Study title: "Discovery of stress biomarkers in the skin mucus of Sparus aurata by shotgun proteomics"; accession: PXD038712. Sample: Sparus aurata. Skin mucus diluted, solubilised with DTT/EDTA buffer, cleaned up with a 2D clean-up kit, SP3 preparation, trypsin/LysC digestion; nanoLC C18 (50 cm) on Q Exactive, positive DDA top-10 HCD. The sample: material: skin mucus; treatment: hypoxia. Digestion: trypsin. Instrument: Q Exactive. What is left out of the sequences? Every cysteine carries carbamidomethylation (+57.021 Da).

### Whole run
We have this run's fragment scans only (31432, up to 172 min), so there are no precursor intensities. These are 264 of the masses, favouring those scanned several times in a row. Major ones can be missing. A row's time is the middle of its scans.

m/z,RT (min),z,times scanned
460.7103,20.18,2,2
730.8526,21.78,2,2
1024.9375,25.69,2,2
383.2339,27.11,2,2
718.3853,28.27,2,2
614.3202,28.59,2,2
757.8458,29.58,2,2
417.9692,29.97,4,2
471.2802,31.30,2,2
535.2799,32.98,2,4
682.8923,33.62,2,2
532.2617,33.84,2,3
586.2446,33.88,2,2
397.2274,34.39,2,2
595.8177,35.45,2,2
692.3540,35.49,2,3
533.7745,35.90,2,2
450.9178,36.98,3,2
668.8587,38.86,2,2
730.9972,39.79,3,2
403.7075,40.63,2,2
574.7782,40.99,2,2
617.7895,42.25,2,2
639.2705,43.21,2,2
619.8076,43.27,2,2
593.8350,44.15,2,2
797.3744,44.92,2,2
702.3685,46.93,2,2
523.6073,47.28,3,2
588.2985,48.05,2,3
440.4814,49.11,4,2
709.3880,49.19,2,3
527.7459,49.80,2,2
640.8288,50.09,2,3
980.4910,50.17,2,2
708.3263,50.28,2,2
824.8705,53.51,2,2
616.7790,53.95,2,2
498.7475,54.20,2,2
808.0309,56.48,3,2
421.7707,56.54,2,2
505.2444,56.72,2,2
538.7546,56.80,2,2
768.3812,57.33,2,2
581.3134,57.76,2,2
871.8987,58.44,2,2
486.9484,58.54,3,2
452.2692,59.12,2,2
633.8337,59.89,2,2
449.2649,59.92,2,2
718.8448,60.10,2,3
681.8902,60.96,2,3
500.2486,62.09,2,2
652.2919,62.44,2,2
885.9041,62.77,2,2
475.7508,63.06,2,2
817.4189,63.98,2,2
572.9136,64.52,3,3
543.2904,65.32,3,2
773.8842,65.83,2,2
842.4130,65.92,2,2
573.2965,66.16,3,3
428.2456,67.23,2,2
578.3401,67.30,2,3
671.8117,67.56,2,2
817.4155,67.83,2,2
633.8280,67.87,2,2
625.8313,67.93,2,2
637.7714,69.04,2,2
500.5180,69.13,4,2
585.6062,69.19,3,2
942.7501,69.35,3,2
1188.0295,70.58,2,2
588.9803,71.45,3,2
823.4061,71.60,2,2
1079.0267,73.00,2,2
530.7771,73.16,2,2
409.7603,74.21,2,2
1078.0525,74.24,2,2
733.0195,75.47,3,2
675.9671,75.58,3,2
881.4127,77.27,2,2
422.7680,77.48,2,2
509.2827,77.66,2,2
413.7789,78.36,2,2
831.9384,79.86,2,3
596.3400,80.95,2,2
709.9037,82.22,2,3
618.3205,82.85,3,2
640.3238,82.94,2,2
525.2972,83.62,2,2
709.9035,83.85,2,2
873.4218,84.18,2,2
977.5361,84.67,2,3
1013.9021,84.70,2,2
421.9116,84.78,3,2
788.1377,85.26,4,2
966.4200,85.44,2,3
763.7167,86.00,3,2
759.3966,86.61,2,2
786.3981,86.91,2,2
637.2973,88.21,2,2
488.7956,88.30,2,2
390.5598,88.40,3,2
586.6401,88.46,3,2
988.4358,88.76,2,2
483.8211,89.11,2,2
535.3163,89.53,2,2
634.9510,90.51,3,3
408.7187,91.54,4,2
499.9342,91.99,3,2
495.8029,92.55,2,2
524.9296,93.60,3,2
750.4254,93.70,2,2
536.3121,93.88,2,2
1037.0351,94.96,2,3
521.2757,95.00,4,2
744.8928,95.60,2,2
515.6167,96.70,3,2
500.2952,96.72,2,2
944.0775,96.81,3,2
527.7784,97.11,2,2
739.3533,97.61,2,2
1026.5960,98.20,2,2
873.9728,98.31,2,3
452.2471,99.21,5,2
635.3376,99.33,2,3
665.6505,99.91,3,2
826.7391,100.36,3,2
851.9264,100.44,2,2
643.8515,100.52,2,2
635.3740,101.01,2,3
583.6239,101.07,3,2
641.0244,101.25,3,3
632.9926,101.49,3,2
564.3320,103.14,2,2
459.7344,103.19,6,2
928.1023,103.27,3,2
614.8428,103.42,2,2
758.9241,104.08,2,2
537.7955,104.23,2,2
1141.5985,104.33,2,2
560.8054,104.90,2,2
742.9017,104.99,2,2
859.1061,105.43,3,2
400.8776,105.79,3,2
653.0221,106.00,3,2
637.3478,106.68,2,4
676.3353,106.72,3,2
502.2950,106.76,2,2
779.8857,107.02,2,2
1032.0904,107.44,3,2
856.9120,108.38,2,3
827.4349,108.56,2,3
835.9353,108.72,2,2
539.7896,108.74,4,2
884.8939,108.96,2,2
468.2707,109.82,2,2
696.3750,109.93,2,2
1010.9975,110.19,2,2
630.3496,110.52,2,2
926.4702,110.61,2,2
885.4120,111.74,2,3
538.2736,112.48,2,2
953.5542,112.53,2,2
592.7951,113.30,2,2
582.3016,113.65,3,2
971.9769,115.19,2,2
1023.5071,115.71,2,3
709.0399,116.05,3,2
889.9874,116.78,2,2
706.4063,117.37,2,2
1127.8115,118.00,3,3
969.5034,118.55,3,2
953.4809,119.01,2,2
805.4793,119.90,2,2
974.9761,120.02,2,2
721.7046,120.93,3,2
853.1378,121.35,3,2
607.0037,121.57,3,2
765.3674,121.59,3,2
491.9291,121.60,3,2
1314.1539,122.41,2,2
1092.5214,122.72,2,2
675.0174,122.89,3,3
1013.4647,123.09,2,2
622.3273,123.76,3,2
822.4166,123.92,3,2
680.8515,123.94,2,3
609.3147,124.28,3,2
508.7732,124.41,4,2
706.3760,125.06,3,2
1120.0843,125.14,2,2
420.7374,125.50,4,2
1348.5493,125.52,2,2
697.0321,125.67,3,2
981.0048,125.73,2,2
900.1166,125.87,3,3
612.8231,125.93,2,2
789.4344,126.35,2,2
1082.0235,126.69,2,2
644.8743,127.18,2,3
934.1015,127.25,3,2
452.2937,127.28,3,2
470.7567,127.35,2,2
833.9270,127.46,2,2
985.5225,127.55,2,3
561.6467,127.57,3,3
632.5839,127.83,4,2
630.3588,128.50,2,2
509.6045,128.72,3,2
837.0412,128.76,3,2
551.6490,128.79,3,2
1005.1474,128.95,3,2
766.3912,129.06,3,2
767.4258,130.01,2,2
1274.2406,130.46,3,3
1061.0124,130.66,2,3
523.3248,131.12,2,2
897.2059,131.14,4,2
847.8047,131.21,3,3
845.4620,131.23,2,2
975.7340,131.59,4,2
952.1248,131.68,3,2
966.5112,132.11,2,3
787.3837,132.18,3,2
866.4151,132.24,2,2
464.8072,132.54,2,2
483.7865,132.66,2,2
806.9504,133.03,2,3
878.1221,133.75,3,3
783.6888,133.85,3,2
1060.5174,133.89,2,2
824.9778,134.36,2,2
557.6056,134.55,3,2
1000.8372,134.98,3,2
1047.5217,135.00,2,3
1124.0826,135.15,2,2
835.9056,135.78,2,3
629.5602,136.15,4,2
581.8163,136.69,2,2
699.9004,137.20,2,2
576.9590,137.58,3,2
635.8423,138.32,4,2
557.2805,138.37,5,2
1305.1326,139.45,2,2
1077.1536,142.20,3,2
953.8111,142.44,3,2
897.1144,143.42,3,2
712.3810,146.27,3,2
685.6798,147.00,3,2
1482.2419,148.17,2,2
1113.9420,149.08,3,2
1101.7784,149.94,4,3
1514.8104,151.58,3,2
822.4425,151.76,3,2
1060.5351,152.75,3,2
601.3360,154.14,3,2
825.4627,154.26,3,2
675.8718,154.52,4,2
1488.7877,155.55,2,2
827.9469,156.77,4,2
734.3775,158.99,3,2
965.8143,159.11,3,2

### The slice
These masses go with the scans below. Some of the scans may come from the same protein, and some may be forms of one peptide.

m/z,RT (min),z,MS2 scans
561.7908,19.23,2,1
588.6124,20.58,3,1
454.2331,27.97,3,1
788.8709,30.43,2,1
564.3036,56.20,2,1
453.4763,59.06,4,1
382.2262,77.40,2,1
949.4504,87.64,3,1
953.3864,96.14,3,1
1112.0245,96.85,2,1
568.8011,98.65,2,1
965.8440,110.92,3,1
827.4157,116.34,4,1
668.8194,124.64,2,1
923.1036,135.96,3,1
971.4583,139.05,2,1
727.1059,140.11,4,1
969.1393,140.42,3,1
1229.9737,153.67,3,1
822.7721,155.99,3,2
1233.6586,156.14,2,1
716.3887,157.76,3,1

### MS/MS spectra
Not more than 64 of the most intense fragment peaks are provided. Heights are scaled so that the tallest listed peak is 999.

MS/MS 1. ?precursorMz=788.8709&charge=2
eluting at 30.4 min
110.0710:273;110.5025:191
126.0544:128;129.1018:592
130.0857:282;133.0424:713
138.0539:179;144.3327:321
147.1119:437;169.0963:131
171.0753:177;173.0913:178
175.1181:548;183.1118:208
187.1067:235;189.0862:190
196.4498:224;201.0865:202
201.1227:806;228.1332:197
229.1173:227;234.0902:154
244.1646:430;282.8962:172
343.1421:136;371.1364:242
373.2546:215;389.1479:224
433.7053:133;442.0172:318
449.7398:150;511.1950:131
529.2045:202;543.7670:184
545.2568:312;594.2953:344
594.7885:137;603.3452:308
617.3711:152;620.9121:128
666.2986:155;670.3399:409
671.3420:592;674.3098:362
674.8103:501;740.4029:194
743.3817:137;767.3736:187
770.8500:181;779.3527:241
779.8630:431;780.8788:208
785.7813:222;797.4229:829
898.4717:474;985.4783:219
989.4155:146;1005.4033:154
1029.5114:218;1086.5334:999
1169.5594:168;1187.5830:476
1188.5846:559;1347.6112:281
Matches: {"EVCTGMTGHTEVVR selected as M+1": "99%"}
Source protein: Mitochondrial peptide methionine sulfoxide reductase (msraa, A0A671UEN8)
Peak labels: y1 +R (175.1181), y3 +VV (373.2546), y5 +TE (603.3452), y6 +H (740.4029), y7 +G (797.4229), y8 +T (898.4717), y8++ (449.7398), y9 +M (1029.5114), y10 +G (1086.5334), y10++ (543.7670), y11 +T (1187.5830), y11++ (594.2953), y12 +C (1347.6112), y12++ (674.3098), b2 +EV (229.1173), b3 +C (389.1479), y11-H2O (1169.5594), b3-H2O (371.1364), b5-H2O (529.2045), a2 (201.1227), parent-H2O++ (779.3527), imm(H) (110.0710), imm(C(cam)) (133.0424), y12++ M+1 (674.8103), y11 M+1 (1188.5846)

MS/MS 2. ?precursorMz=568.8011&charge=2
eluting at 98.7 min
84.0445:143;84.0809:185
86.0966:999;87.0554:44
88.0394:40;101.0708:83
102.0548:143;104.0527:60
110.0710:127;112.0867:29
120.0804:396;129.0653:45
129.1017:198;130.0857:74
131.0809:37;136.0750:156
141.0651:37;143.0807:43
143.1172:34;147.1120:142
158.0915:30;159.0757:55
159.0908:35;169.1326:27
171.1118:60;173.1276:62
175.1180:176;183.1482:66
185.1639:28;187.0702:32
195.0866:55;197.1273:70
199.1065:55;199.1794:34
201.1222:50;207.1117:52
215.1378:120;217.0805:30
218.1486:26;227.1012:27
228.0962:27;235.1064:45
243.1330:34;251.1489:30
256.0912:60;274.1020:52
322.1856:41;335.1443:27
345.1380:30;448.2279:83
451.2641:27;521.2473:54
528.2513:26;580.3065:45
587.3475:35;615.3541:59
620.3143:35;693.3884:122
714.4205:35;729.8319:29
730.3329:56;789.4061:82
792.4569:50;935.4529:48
Matches: {"GTDAVLEYLR": "99%"}
Source protein: Leucine-rich repeat-containing protein 40 (lrrc40, A0A671X9F5)
Peak labels: y1 +R (175.1180), y3 +YL (451.2641), y4 +E (580.3065), y5 +L (693.3884), y6 +V (792.4569), b2 +GT (159.0757), b3 +D (274.1020), b4 +A (345.1380), y1-NH3 (158.0915), b2-H2O (141.0651), b3-H2O (256.0912), a2 (131.0809), imm(E-H2O) (84.0445), imm(L/I) (86.0966), imm(D) (88.0394), imm(E) (102.0548), imm(R-NH3) (112.0867), imm(Y) (136.0750)

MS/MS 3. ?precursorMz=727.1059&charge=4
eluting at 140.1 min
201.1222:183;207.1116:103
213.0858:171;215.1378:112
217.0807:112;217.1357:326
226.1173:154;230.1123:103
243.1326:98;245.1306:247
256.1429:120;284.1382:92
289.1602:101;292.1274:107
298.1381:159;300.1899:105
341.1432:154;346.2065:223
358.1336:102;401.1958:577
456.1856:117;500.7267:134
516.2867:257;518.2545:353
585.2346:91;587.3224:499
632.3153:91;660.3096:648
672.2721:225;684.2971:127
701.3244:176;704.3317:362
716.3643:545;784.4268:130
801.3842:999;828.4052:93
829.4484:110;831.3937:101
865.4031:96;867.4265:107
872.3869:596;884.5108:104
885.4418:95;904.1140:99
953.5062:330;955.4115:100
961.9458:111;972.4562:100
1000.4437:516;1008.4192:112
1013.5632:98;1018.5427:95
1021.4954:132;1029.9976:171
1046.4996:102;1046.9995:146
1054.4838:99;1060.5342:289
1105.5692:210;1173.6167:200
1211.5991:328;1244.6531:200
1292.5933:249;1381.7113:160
Matches: {"LMVDGNAIAVYQCMKPAEIPWGDAGAK": "90%"}
Source protein: Glyceraldehyde-3-phosphate dehydrogenase (GAPDHS, A0A671WFH9)
Peak labels: y4 (346.2065), y6 +GD (518.2545), y7 +W (704.3317), y8 +P (801.3842), y8++ (401.1958), y12 (1211.5991), y19++ (1046.4996), b2 +LM (245.1306), b7 (701.3244), b9 +IA (885.4418), y2-NH3 (201.1222), b7-NH3 (684.2971), b9-H2O (867.4265), a2 (217.1357), internal PAE (298.1381), internal DGNA (358.1336), internal PWGD (456.1856), y19++ M+1 (1046.9995)

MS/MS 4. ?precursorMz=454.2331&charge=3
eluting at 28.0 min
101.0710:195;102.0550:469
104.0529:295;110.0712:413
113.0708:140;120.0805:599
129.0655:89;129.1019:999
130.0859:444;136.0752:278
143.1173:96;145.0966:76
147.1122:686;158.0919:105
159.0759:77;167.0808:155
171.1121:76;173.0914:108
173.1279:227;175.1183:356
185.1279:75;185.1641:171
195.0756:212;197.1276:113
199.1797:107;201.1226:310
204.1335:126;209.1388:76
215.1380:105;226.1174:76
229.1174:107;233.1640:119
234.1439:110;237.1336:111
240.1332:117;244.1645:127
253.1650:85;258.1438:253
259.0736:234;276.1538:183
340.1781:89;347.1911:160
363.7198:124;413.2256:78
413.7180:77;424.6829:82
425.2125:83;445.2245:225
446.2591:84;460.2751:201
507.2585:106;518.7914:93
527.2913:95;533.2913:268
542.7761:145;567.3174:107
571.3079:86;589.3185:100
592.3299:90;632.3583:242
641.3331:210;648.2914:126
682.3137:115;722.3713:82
Matches: {"LRQENMELAEK": "99%"}
Source protein: Taxilin gamma (txlng, A0A671UKP5)
Peak labels: y1 +K (147.1122), y2 +E (276.1538), y3 +A (347.1911), y4 +L (460.2751), y5 +E (589.3185), b4 (527.2913), b5 +N (641.3331), y1-H2O (129.1019), y1-NH3 (130.0859), y2-H2O (258.1438), y5-H2O (571.3079), b2-NH3 (253.1650), imm(Q) (101.0710), imm(E) (102.0550), imm(M) (104.0529)

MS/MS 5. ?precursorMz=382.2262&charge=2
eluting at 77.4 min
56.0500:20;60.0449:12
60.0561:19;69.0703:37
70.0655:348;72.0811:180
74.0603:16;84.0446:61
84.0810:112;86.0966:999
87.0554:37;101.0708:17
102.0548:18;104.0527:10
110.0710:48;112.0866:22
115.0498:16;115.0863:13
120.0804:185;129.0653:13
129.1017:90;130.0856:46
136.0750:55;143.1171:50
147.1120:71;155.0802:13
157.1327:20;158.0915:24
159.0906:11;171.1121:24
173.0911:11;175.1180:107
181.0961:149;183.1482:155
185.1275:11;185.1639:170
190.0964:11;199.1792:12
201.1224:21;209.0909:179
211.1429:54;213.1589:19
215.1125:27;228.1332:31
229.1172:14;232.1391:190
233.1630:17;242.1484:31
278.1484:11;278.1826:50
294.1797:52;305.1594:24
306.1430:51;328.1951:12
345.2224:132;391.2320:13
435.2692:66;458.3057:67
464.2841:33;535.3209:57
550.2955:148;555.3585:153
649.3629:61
Matches: {"[-17.0265]-QPPLIGR": "99%"}
Source protein: Obg-like ATPase 1 (LOC115597645, A0A671YQK5)
Peak labels: y1 +R (175.1180), y2 +G (232.1391), y3 +I (345.2224), y4 +L (458.3057), y5 +P (555.3585), y5++ (278.1826), b2 +[-17.0265]-QP (209.0909), b3 +P (306.1430), y1-NH3 (158.0915), y2-NH3 (215.1125), y3-NH3 (328.1951), a1 (84.0446), a2 (181.0961), a3 (278.1484), internal IG-CO (143.1171), internal IG (171.1121), internal PL-CO (183.1482), internal PL (211.1429), imm(P) (70.0655), imm(L/I) (86.0966), imm(Q) (101.0708), imm(R-NH3) (112.0866)

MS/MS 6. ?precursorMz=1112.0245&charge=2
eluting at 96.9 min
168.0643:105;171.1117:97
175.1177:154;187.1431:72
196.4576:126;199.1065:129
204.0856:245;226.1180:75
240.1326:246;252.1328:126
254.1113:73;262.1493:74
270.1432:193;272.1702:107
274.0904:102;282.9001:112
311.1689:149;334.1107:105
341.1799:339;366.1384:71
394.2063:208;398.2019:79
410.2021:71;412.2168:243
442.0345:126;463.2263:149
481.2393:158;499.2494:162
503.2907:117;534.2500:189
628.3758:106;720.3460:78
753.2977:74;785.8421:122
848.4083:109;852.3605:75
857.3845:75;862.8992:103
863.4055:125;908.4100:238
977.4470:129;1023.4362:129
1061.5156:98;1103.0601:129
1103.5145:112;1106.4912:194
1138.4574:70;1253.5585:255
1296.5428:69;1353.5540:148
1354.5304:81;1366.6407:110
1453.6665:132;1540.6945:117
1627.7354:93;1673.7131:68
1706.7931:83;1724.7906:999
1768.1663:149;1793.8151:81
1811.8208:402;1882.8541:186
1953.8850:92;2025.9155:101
Matches: {"TPAAASPSSSLFEESEEAAVSR": "99%"}
Source protein: WASH complex subunit 2-like (washc2c, A0A671YUX0)
Peak labels: y1 +R (175.1177), y2 +S (262.1493), y5 +AAV (503.2907), y8 +SEE (848.4083), y9 +E (977.4470), y10 +E (1106.4912), y11 +F (1253.5585), y12 +L (1366.6407), y13 +S (1453.6665), y14 +S (1540.6945), y15 +S (1627.7354), y16 +P (1724.7906), y16++ (862.8992), y17 +S (1811.8208), y18 +A (1882.8541), y19 +A (1953.8850), b2 +TP (199.1065), b3 +A (270.1432), b4 +A (341.1799), b5 +A (412.2168), b6 +S (499.2494), y17-H2O (1793.8151), b3-H2O (252.1328), b5-H2O (394.2063), b6-H2O (481.2393), a2 (171.1117), parent-NH3++ (1103.5145), internal PAA (240.1326), internal PAAA (311.1689), internal PAAAS (398.2019), y16++ M+1 (863.4055)

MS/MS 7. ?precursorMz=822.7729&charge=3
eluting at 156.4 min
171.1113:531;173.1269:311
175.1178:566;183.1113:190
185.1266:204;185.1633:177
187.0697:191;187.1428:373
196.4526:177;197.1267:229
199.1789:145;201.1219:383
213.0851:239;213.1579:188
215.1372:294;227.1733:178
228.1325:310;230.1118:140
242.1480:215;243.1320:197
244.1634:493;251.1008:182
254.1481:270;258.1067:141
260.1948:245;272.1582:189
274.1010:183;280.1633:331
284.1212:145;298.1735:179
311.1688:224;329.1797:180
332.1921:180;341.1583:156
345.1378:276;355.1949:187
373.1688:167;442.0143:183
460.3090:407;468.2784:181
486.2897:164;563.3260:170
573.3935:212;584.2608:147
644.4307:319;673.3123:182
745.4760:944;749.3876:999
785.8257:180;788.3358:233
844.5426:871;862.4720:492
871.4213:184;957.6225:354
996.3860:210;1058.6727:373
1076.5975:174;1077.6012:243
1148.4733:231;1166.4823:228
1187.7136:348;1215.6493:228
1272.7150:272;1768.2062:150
Matches: {"AVSDASAADYGSAIETLVTAISLIK": "99%"}
Source protein: Cleavage and polyadenylation specificity factor subunit 6 (CPSF6, A0A671VVN9)
Peak labels: y2 +IK (260.1948), y3++ +L (187.1428), y4 +S (460.3090), y5 +I (573.3935), y6 +A (644.4307), y7 +T (745.4760), y8 +V (844.5426), y9 +L (957.6225), y10 +T (1058.6727), y11 +E (1187.7136), b2 +AV (171.1113), b4 +SD (373.1688), b8 (673.3123), b9 +D (788.3358), b13 (1166.4823), b7-H2O (584.2608), b13-H2O (1148.4733), internal ASA (230.1118), internal SAI-H2O (254.1481), internal AAD (258.1067), internal SAI (272.1582), internal SDA (274.1010), internal GSAI (329.1797), internal DASA (345.1378)

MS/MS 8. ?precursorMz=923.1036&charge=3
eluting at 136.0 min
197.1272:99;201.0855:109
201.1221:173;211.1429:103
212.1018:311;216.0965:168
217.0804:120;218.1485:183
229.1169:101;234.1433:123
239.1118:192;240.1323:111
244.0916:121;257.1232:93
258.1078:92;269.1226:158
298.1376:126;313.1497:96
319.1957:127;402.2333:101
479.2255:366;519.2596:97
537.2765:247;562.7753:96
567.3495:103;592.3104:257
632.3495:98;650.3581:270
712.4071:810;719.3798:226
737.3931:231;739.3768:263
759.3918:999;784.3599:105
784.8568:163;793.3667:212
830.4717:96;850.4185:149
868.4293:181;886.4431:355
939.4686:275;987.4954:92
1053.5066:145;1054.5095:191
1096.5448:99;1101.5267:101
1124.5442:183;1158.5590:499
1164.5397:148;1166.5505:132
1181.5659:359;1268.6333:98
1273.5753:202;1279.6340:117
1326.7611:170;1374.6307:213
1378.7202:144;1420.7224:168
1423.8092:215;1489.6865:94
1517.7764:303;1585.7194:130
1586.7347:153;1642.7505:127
Matches: none found

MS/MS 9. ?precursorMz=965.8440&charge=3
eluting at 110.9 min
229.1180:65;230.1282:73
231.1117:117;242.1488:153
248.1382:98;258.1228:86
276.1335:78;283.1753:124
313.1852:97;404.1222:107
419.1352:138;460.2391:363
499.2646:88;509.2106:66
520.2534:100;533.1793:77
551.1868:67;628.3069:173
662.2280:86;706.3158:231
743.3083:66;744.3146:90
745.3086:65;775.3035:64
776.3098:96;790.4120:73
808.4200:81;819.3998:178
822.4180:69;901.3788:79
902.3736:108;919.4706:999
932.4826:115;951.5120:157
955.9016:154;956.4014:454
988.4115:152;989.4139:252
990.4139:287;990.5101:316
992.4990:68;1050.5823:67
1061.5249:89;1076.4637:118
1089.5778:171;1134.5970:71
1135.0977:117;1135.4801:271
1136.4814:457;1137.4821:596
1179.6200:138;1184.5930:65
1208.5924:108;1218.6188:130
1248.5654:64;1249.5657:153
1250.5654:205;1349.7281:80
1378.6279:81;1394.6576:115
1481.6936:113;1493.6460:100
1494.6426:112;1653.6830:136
Matches: {"AAVAWEPGKPLSIEEVEVAPPNAHEVR": "90%"}
Source protein: Alcohol dehydrogenase class-3 (P79896)
Peak labels: y7 (822.4180), y8 +P (919.4706), y8++ (460.2391), y9 +A (990.5101), y10 +V (1089.5778), y11 +E (1218.6188), y21++ (1134.5970), b3 +AAV (242.1488), b4 +A (313.1852), b5 +W (499.2646), b6 +E (628.3069), internal PGK (283.1753), y21++ M+1 (1135.0977)

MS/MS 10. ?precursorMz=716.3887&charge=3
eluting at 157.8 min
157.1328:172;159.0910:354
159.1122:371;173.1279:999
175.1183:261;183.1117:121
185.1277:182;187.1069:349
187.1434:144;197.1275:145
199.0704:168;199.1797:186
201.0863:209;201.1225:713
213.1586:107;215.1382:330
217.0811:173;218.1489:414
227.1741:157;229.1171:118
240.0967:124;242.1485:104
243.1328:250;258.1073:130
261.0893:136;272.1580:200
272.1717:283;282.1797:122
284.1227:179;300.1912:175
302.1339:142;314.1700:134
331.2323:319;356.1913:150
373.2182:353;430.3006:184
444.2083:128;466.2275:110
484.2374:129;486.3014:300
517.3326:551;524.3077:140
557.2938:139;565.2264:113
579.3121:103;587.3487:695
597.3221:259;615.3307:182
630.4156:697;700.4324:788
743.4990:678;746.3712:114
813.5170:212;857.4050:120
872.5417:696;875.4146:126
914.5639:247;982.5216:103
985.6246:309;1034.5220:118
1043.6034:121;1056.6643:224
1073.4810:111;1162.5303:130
Matches: {"SLAETLMESEALEILSVLAK": "99%"}
Source protein: Unc-45 myosin chaperone A (UNC45A, A0A671Y9B2)
Peak labels: y2 +AK (218.1489), y3 +L (331.2323), y4 +V (430.3006), y5 +S (517.3326), y6 +L (630.4156), y7 +I (743.4990), y8 +E (872.5417), y9 +L (985.6246), y10 +A (1056.6643), b2 +SL (201.1225), b3 +A (272.1580), b6 +ETL (615.3307), b7 +M (746.3712), b8 +E (875.4146), b11 +SEA (1162.5303), b2-H2O (183.1117), b5-H2O (484.2374), b6-H2O (597.3221), b8-H2O (857.4050), b10-H2O (1073.4810), a2 (173.1279), internal LA-CO (157.1328), internal SV-CO (159.1122), internal LA (185.1277), internal SV (187.1069), internal TL-CO (187.1434), internal TL-H2O (197.1275), internal ES-H2O (199.0704), internal IL-CO (199.1797), internal AE (201.0863), internal VL (213.1586), internal TL (215.1382), internal ES (217.0811), internal IL (227.1741), internal LE (243.1328), internal ME (261.0893), internal LSV-H2O (282.1797), internal AET-H2O (284.1227), internal LSV (300.1912), internal AET (302.1339), internal LAE (314.1700)

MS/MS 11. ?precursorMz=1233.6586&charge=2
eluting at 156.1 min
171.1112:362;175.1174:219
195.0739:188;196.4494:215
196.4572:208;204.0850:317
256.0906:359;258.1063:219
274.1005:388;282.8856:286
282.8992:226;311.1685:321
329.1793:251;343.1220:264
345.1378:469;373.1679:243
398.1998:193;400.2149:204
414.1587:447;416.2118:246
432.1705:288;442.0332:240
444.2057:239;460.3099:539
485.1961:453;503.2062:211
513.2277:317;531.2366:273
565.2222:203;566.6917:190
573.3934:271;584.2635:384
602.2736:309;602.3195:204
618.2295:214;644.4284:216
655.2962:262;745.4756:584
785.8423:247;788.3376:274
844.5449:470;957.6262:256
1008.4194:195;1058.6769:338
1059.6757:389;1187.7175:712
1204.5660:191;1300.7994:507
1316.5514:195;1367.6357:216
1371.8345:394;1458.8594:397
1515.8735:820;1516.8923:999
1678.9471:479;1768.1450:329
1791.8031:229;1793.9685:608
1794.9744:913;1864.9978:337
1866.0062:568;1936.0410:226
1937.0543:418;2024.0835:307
Same neutral mass as scan 7, at another charge and at about the same time. Recurring here: that scan's y4, y5, y6, y7, y8, y9, y10 and y11.
Matches: {"AVSDASAADYGSAIETLVTAISLIK": "90%"}
Source protein: Cleavage and polyadenylation specificity factor subunit 6 (CPSF6, A0A671VVN9)
Peak labels: y4 (460.3099), y5 +I (573.3934), y6 +A (644.4284), y7 +T (745.4756), y8 +V (844.5449), y9 +L (957.6262), y10 +T (1058.6769), y11 +E (1187.7175), y12 +I (1300.7994), y13 +A (1371.8345), y14 +S (1458.8594), y15 +G (1515.8735), y16 +Y (1678.9471), y17 +D (1793.9685), y18 +A (1864.9978), y19 +A (1936.0410), b2 +AV (171.1112), b4 +SD (373.1679), b5 +A (444.2057), b6 +S (531.2366), b7 +A (602.2736), b9 +AD (788.3376), b11 +YG (1008.4194), b6-H2O (513.2277), b7-H2O (584.2635), b8-H2O (655.2962), a5 (416.2118), internal SDA-H2O (256.0906), internal AAD (258.1063), internal SDA (274.1005), internal GSAI (329.1793), internal DASA (345.1378), y10 M+1 (1059.6757), y17 M+1 (1794.9744), y18 M+1 (1866.0062), y19 M+1 (1937.0543)

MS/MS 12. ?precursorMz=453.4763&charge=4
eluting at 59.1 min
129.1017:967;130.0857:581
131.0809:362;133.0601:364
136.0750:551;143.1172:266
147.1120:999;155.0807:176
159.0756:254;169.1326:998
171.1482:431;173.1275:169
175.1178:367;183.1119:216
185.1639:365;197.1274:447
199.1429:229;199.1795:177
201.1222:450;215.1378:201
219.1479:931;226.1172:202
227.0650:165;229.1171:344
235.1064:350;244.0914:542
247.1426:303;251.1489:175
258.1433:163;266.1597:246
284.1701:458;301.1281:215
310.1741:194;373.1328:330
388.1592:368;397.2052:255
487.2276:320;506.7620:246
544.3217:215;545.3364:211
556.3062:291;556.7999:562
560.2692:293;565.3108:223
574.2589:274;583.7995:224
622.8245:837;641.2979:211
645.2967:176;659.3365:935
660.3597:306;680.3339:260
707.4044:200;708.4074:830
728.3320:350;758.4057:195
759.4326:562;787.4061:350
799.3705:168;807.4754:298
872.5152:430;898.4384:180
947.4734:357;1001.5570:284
Matches: {"ASYHVSPGPQNEFLHK": "90%"}
Source protein: Sulfotransferase (LOC115581377, A0A671U8V1)
Peak labels: y1 +K (147.1120), y2 +H (284.1701), y4 +FL (544.3217), y6 +NE (787.4061), y8++ +PQ (506.7620), y10++ +PG (583.7995), b2 +AS (159.0756), b6 (645.2967), b8 +PG (799.3705), y1-H2O (129.1017), y1-NH3 (130.0857), y2-H2O (266.1597), y7-NH3 (898.4384), a2 (131.0809), internal SYH (388.1592), internal SYHV (487.2276), imm(Y) (136.0750)

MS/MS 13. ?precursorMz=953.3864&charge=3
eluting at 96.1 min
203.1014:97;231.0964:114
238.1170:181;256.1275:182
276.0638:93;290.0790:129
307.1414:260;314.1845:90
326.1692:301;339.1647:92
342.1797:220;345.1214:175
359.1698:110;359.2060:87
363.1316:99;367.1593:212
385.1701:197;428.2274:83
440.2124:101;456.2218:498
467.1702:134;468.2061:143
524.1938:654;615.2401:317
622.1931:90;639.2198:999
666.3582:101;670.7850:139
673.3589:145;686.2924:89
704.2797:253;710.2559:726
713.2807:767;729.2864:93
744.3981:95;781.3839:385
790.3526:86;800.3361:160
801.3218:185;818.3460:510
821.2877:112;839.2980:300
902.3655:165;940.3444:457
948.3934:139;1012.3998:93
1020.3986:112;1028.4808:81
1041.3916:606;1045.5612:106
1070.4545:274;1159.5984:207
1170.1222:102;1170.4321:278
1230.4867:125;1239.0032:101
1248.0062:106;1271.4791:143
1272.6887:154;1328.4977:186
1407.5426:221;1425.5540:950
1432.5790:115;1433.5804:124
Matches: not identified

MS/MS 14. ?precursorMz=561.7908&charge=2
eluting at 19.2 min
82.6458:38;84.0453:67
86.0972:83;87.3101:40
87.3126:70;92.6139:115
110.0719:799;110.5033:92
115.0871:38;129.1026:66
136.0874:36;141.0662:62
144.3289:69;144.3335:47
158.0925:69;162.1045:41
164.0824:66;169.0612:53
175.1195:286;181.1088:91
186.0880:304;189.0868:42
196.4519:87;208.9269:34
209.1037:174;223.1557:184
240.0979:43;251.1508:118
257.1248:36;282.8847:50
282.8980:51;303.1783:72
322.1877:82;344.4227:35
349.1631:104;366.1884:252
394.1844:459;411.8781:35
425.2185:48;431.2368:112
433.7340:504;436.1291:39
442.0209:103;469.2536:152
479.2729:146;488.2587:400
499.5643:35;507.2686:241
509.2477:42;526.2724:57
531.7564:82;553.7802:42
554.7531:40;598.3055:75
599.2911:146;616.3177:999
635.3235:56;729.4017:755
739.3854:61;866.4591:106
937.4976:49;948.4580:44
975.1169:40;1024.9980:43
Matches: {"ANAHIQGGAQR": "99%"}
Source protein: Glyceraldehyde-3-phosphate dehydrogenase (GAPDHS, A0A671WFH9)
Peak labels: y1 +R (175.1195), y2 +Q (303.1783), y4 +GA (431.2368), y5 +G (488.2587), y6 +Q (616.3177), y7 +I (729.4017), y8 +H (866.4591), y8++ (433.7340), y9 +A (937.4976), y9++ (469.2536), y10++ +N (526.2724), b2 +AN (186.0880), b3 +A (257.1248), b4 +H (394.1844), b5 +I (507.2686), b6 +Q (635.3235), b10 (948.4580), y6-NH3 (599.2911), y8-NH3++ (425.2185), b2-NH3 (169.0612), b3-NH3 (240.0979), a2 (158.0925), a4 (366.1884), a5 (479.2729), internal AH-CO (181.1088), internal AH (209.1037), internal HI-CO (223.1557), internal HI (251.1508), internal AHI (322.1877), imm(Q-NH3) (84.0453), imm(L/I) (86.0972), imm(H) (110.0719)

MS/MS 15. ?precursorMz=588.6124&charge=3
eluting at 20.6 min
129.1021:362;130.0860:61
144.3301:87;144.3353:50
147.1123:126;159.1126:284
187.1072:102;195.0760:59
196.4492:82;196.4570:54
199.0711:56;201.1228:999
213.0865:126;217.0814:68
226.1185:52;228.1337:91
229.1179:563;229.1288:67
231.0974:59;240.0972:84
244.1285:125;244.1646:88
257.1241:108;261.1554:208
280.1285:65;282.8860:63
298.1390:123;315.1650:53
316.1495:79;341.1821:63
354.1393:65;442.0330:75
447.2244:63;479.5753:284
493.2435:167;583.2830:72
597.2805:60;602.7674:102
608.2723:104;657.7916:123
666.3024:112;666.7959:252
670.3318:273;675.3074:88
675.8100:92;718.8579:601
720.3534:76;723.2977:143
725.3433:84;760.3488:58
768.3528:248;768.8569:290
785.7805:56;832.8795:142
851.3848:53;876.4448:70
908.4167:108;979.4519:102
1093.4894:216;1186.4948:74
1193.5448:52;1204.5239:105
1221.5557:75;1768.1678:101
Matches: {"VESVQQNAGKDDTMNK": "99%"}
Source protein: Uncharacterized protein (A0A671YKG0)
Peak labels: y1 +K (147.1123), y2 +N (261.1554), y4 +TM (493.2435), y5 +D (608.2723), y6 +D (723.2977), y7 +K (851.3848), y8 +G (908.4167), y9 +A (979.4519), y10 +N (1093.4894), y11 +Q (1221.5557), y12++ +Q (675.3074), y14++ +SV (768.3528), y15++ +E (832.8795), b2 +VE (229.1179), b3 +S (316.1495), y1-H2O (129.1021), y1-NH3 (130.0860), y2-NH3 (244.1285), y11-NH3 (1204.5239), y11-NH3++ (602.7674), y12-H2O++ (666.3024), y12-NH3++ (666.7959), b3-H2O (298.1390), a2 (201.1228), internal SV-CO (159.1126), internal SV (187.1072), internal ES-H2O (199.0711), internal ES (217.0814), internal VQ (228.1337), internal QQ-CO (229.1288), internal QQ (257.1241), internal SVQ (315.1650), y12++ M+1 (675.8100), y14++ M+1 (768.8569)

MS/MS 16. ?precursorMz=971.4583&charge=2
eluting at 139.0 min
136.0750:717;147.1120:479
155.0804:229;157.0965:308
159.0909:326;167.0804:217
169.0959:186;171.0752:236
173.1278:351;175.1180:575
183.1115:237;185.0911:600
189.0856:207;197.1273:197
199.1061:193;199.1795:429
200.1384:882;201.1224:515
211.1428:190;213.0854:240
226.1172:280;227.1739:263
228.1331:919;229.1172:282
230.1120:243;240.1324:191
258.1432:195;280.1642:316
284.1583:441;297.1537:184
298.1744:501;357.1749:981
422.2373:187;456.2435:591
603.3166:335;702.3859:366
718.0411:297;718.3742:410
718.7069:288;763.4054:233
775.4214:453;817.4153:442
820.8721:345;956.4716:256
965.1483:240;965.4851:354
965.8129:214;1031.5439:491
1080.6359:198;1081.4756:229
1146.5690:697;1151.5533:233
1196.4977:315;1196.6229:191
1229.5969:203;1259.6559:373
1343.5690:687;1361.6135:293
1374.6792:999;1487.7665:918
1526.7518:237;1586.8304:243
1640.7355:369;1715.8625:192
Matches: {"STLPSIFDDNSDDLFQK": "90%"}
Source protein: WASH complex subunit 2-like (washc2c, A0A671YUX0)
Peak labels: y1 +K (147.1120), y3 +FQ (422.2373), y9 (1081.4756), y10 +D (1196.4977), y11 +F (1343.5690), y14 +PSI (1640.7355), y14++ (820.8721), b2 +ST (189.0856), y2-NH3 (258.1432), b2-H2O (171.0752), b3-H2O (284.1583)
Probably co-isolated: NIEVIDLDTIDVSNLNR (2+, m/z 972.01): y1 (175.1180), b2 (228.1331), b3 (357.1749), b4 (456.2435), y5 (603.3166), y6 (702.3859), y7 (817.4153), y9 (1031.5439), y10 (1146.5690), y11 (1259.6559), y12 (1374.6792), y13 (1487.7665), y14 (1586.8304), y15 (1715.8625)

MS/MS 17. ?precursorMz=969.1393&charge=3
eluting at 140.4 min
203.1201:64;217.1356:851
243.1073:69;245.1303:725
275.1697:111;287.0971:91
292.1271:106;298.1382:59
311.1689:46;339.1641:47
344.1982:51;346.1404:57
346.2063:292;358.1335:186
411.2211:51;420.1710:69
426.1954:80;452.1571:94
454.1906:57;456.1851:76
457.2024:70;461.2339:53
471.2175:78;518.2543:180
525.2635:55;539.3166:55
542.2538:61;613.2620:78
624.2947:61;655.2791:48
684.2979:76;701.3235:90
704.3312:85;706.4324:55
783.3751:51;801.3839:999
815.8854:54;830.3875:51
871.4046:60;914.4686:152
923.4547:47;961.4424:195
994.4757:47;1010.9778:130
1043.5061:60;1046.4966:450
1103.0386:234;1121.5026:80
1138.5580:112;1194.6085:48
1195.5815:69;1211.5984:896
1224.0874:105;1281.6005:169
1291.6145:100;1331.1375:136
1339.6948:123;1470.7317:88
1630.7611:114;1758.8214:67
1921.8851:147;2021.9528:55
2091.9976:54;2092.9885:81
Same neutral mass as scan 3, in a different charge state and at about the same time. The peaks in common include that scan's b2, b7, y4, y6, y7, y8, y12 and y19++.
Matches: {"LMVDGNAIAVYQCMKPAEIPWGDAGAK": "99%"}
Source protein: Glyceraldehyde-3-phosphate dehydrogenase (GAPDHS, A0A671WFH9)
Peak labels: y3 +GAK (275.1697), y4 +A (346.2063), y5 +D (461.2339), y6 +G (518.2543), y7 +W (704.3312), y8 +P (801.3839), y9 +I (914.4686), y10 +E (1043.5061), y12 +PA (1211.5984), y13 +K (1339.6948), y14 +M (1470.7317), y15 +C (1630.7611), y15++ (815.8854), y16 +Q (1758.8214), y17 +Y (1921.8851), y17++ (961.4424), y18++ +V (1010.9778), y19 +A (2091.9976), y19++ (1046.4966), y20++ +I (1103.0386), y21++ +A (1138.5580), y22++ +N (1195.5815), y23++ +G (1224.0874), y24++ +D (1281.6005), y25++ +V (1331.1375), b2 +LM (245.1303), b3 +V (344.1982), b7 (701.3235), y8-H2O (783.3751), y16-NH3++ (871.4046), b6-NH3 (613.2620), b7-NH3 (684.2979), a2 (217.1356), internal GNA (243.1073), internal DGN (287.0971), internal YQ (292.1271), internal PAE (298.1382), internal MVD (346.1404), internal DGNA (358.1335), internal PAEI (411.2211), internal CMK (420.1710), internal YQC (452.1571), internal PWGD (456.1851), y19 M+1 (2092.9885)

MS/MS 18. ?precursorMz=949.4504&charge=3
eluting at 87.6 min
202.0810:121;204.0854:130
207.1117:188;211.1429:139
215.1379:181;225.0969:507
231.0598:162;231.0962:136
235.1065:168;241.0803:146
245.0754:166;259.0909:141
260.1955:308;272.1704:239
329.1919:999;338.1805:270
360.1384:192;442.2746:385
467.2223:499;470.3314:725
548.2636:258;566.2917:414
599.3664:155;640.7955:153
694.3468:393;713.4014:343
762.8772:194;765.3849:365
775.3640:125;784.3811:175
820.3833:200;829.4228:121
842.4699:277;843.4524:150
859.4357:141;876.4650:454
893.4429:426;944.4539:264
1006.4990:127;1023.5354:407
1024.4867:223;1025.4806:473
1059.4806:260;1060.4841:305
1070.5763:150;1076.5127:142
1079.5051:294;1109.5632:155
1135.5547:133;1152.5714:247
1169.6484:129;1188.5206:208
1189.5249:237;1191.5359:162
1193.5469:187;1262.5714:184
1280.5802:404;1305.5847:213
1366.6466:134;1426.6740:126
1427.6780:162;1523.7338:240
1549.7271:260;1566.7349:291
Matches: {"SHLEVQAQGENSPSTEEFYNR[+0.9840]IGPR": "90%"}
Source protein: Uncharacterized protein (A0A671YKG0)
Peak labels: y2 +PR (272.1704), y3 +G (329.1919), y4 +I (442.2746), y6 +NR[+0.9840] (713.4014), y7 +Y (876.4650), y8 +F (1023.5354), y9 +E (1152.5714), y13 (1566.7349), b2 +SH (225.0969), b3 +L (338.1805), b4 +E (467.2223), b5 +V (566.2917), b6 +Q (694.3468), b7 +A (765.3849), b8 +Q (893.4429), b10 +GE (1079.5051), b11 +N (1193.5469), b12 +S (1280.5802), b12++ (640.7955), y7-NH3 (859.4357), y8-NH3 (1006.4990), y9-NH3 (1135.5547), y13-NH3 (1549.7271), y13-NH3++ (775.3640), b12-H2O (1262.5714), internal NS (202.0810), internal TE (231.0962), internal EE-H2O (241.0803), internal EE (259.0909), internal TEE (360.1384)

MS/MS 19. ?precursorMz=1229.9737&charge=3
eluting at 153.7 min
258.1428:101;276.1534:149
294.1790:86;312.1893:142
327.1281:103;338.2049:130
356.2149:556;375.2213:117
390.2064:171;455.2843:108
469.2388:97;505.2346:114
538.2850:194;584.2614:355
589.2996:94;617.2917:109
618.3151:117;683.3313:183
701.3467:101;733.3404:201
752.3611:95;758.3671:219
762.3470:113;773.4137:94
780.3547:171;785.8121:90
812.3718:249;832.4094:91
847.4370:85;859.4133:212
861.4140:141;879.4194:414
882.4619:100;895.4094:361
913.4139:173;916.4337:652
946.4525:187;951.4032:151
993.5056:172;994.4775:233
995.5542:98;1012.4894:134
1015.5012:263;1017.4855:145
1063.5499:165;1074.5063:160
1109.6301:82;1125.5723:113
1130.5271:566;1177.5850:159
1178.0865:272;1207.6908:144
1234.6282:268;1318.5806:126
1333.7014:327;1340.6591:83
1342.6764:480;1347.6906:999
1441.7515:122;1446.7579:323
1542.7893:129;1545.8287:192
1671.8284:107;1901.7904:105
Matches: unknown
Seems to contain ions of: TLPYLVSNVIELLDVDPNDQEEDGANVDLDSQR (3+, m/z 1229.26): b3 (312.1893), y3 (390.2064), y4 (505.2346), y8 (946.4525), y12 (1318.5806)

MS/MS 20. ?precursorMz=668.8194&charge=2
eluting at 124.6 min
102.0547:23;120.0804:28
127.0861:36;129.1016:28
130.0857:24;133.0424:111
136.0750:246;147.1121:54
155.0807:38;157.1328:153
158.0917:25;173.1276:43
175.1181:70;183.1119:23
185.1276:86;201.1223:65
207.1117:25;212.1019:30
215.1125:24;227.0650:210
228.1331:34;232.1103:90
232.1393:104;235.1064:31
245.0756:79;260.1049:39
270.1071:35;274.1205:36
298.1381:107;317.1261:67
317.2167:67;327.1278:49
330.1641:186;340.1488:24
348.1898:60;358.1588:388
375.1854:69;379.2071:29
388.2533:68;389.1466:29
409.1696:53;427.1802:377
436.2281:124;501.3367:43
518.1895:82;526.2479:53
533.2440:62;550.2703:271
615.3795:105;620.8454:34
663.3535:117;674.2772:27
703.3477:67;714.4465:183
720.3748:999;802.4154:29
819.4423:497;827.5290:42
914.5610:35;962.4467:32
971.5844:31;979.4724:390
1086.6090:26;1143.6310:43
Matches: {"[+42.0106]-SDLCVGINGFGR": "99%"}
Source protein: Glyceraldehyde-3-phosphate dehydrogenase (GAPDHS, A0A671WFH9)
Peak labels: y1 +R (175.1181), y2 +G (232.1393), y3 +F (379.2071), y4 +G (436.2281), y5 +N (550.2703), y6 +I (663.3535), y7 +G (720.3748), y8 +V (819.4423), y9 +C (979.4724), b2 +[+42.0106]-SD (245.0756), b3 +L (358.1588), b4 +C (518.1895), b6 +VG (674.2772), y1-NH3 (158.0917), y2-NH3 (215.1125), y5-NH3 (533.2440), y7-NH3 (703.3477), y8-NH3 (802.4154), y9-NH3 (962.4467), b2-H2O (227.0650), b3-H2O (340.1488), a1 (102.0547), a3 (330.1641), internal IN (228.1331), internal CV-CO (232.1103), internal CV (260.1049), internal LC (274.1205), internal CVG (317.1261), internal DLC (389.1466), imm(F) (120.0804), imm(C(cam)) (133.0424)

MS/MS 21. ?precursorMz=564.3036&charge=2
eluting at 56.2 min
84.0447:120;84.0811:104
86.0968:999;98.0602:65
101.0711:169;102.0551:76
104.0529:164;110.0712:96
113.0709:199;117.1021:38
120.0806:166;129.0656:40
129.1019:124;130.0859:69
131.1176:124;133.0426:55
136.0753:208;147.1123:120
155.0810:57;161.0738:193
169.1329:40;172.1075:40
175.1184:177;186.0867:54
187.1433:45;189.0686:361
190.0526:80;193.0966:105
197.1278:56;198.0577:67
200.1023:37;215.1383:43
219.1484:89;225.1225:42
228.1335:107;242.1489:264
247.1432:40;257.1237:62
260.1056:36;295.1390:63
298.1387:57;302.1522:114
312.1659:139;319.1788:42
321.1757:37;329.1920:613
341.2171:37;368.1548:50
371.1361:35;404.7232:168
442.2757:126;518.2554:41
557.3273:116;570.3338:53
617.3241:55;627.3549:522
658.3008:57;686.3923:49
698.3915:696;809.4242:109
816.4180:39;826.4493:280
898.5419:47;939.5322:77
Matches: {"GMLQAGQIPGR": "99%"}
Source protein: Small nuclear ribonucleoprotein polypeptide A' (SNRPA1, A0A671UBW3)
Peak labels: y1 +R (175.1184), y3 +PG (329.1920), y4 +I (442.2757), y5 +Q (570.3338), y6 +G (627.3549), y7 +A (698.3915), y8 +Q (826.4493), y9 +L (939.5322), b2 +GM (189.0686), b3 +L (302.1522), y3-NH3 (312.1659), y8-NH3 (809.4242), a2 (161.0738), internal AG (129.0656), internal PG (155.0810), internal QA-CO (172.1075), internal GQ (186.0867), internal QA (200.1023), internal LQ (242.1489), internal QAG (257.1237), imm(Q-NH3) (84.0447), imm(L/I) (86.0968), imm(Q) (101.0711), imm(M) (104.0529)

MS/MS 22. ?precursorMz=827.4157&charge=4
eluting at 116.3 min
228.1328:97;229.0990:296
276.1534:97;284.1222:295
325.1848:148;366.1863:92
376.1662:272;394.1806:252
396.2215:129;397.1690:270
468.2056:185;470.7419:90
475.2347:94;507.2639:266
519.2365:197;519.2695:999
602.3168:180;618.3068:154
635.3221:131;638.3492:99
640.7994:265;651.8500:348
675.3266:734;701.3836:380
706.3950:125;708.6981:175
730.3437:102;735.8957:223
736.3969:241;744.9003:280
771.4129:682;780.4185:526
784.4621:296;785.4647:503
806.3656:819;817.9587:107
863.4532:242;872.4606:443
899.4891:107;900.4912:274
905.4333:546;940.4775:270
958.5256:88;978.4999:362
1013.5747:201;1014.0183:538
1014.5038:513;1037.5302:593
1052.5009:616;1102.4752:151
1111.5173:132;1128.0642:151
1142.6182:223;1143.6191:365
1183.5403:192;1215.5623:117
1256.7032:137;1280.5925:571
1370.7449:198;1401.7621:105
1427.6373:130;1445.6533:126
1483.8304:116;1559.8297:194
Relative to scan 14, this peptide measures about 2184.07 Da heavier. Recurring here: scan 14's b4, b5 and b6.
Matches: {"ANAHIQGGAQRVVVSAPSPDAPMFVMGVNEEK": "99%"}
Source protein: Glyceraldehyde-3-phosphate dehydrogenase (GAPDHS, A0A671WFH9)
Peak labels: y2 +EK (276.1534), y4 +NE (519.2365), y5 +V (618.3068), y6 +G (675.3266), y7 +M (806.3656), y8 +V (905.4333), y9 +F (1052.5009), y10 +M (1183.5403), y11 +P (1280.5925), y11++ (640.7994), b4 (394.1806), b5 +I (507.2639), b6 +Q (635.3221), b12++ (602.3168), b13++ +V (651.8500), b14 +V (1401.7621), b14++ (701.3836), b15++ +S (744.9003), b16 +A (1559.8297), b16++ (780.4185), b18++ +PS (872.4606), b20++ +PD (978.4999), b21++ +A (1014.0183), b22+++ +P (708.6981), b23++ +M (1128.0642), b4-H2O (376.1662), b15-H2O++ (735.8957), b16-H2O++ (771.4129), b18-H2O++ (863.4532), a4 (366.1863), internal PM (229.0990), internal PDA (284.1222), internal PSPD (397.1690), internal PSPDA (468.2056), internal PMFV (475.2347), b15-H2O++ M+1 (736.3969)

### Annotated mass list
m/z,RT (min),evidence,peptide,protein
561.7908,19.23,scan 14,ANAHIQGGAQR,GAPDHS
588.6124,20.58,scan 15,VESVQQNAGKDDTMNK,Uncharacterized protein (A0A671YKG0)
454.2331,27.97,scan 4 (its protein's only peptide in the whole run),LRQENMELAEK,txlng (rests on one peptide)
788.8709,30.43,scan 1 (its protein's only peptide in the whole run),EVCTGMTGHTEVVR selected as M+1,msraa (rests on one peptide)
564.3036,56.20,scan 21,GMLQAGQIPGR,SNRPA1
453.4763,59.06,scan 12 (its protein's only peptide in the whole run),ASYHVSPGPQNEFLHK,Sulfotransferase (A0A671U8V1) (rests on one peptide)
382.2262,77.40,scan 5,[-17.0265]-QPPLIGR,Obg-like ATPase 1 (A0A671YQK5)
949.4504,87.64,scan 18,SHLEVQAQGENSPSTEEFYNR[+0.9840]IGPR,Uncharacterized protein (A0A671YKG0)
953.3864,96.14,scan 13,no label,-
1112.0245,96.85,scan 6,TPAAASPSSSLFEESEEAAVSR,washc2c
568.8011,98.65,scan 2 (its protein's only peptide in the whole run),GTDAVLEYLR,lrrc40 (rests on one peptide)
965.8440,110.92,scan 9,AAVAWEPGKPLSIEEVEVAPPNAHEVR,Alcohol dehydrogenase class-3 (P79896)
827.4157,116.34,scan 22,ANAHIQGGAQRVVVSAPSPDAPMFVMGVNEEK,GAPDHS
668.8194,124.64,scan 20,[+42.0106]-SDLCVGINGFGR,GAPDHS
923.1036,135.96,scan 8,no label,-
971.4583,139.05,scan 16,STLPSIFDDNSDDLFQK,washc2c
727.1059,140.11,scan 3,LMVDGNAIAVYQCMKPAEIPWGDAGAK,GAPDHS
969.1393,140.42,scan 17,LMVDGNAIAVYQCMKPAEIPWGDAGAK,GAPDHS
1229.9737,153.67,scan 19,no label,-
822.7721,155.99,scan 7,AVSDASAADYGSAIETLVTAISLIK,CPSF6
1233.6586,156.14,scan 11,AVSDASAADYGSAIETLVTAISLIK,CPSF6
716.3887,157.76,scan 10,SLAETLMESEALEILSVLAK,UNC45A

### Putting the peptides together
- Scans 3, 14, 17, 20 and 22: 4 peptides of Glyceraldehyde-3-phosphate dehydrogenase (GAPDHS, A0A671WFH9). These scans cover residues 2-13, 66-92 and 107-138 of its 335 residues.
- Scans 6 and 16: 2 peptides of WASH complex subunit 2-like (washc2c, A0A671YUX0). These scans cover residues 2081-2102 and 2579-2595 of its 2753 residues.
- Scans 15 and 18: 2 peptides of Uncharacterized protein (A0A671YKG0). These scans cover residues 155-179 and 693-708 of its 743 residues.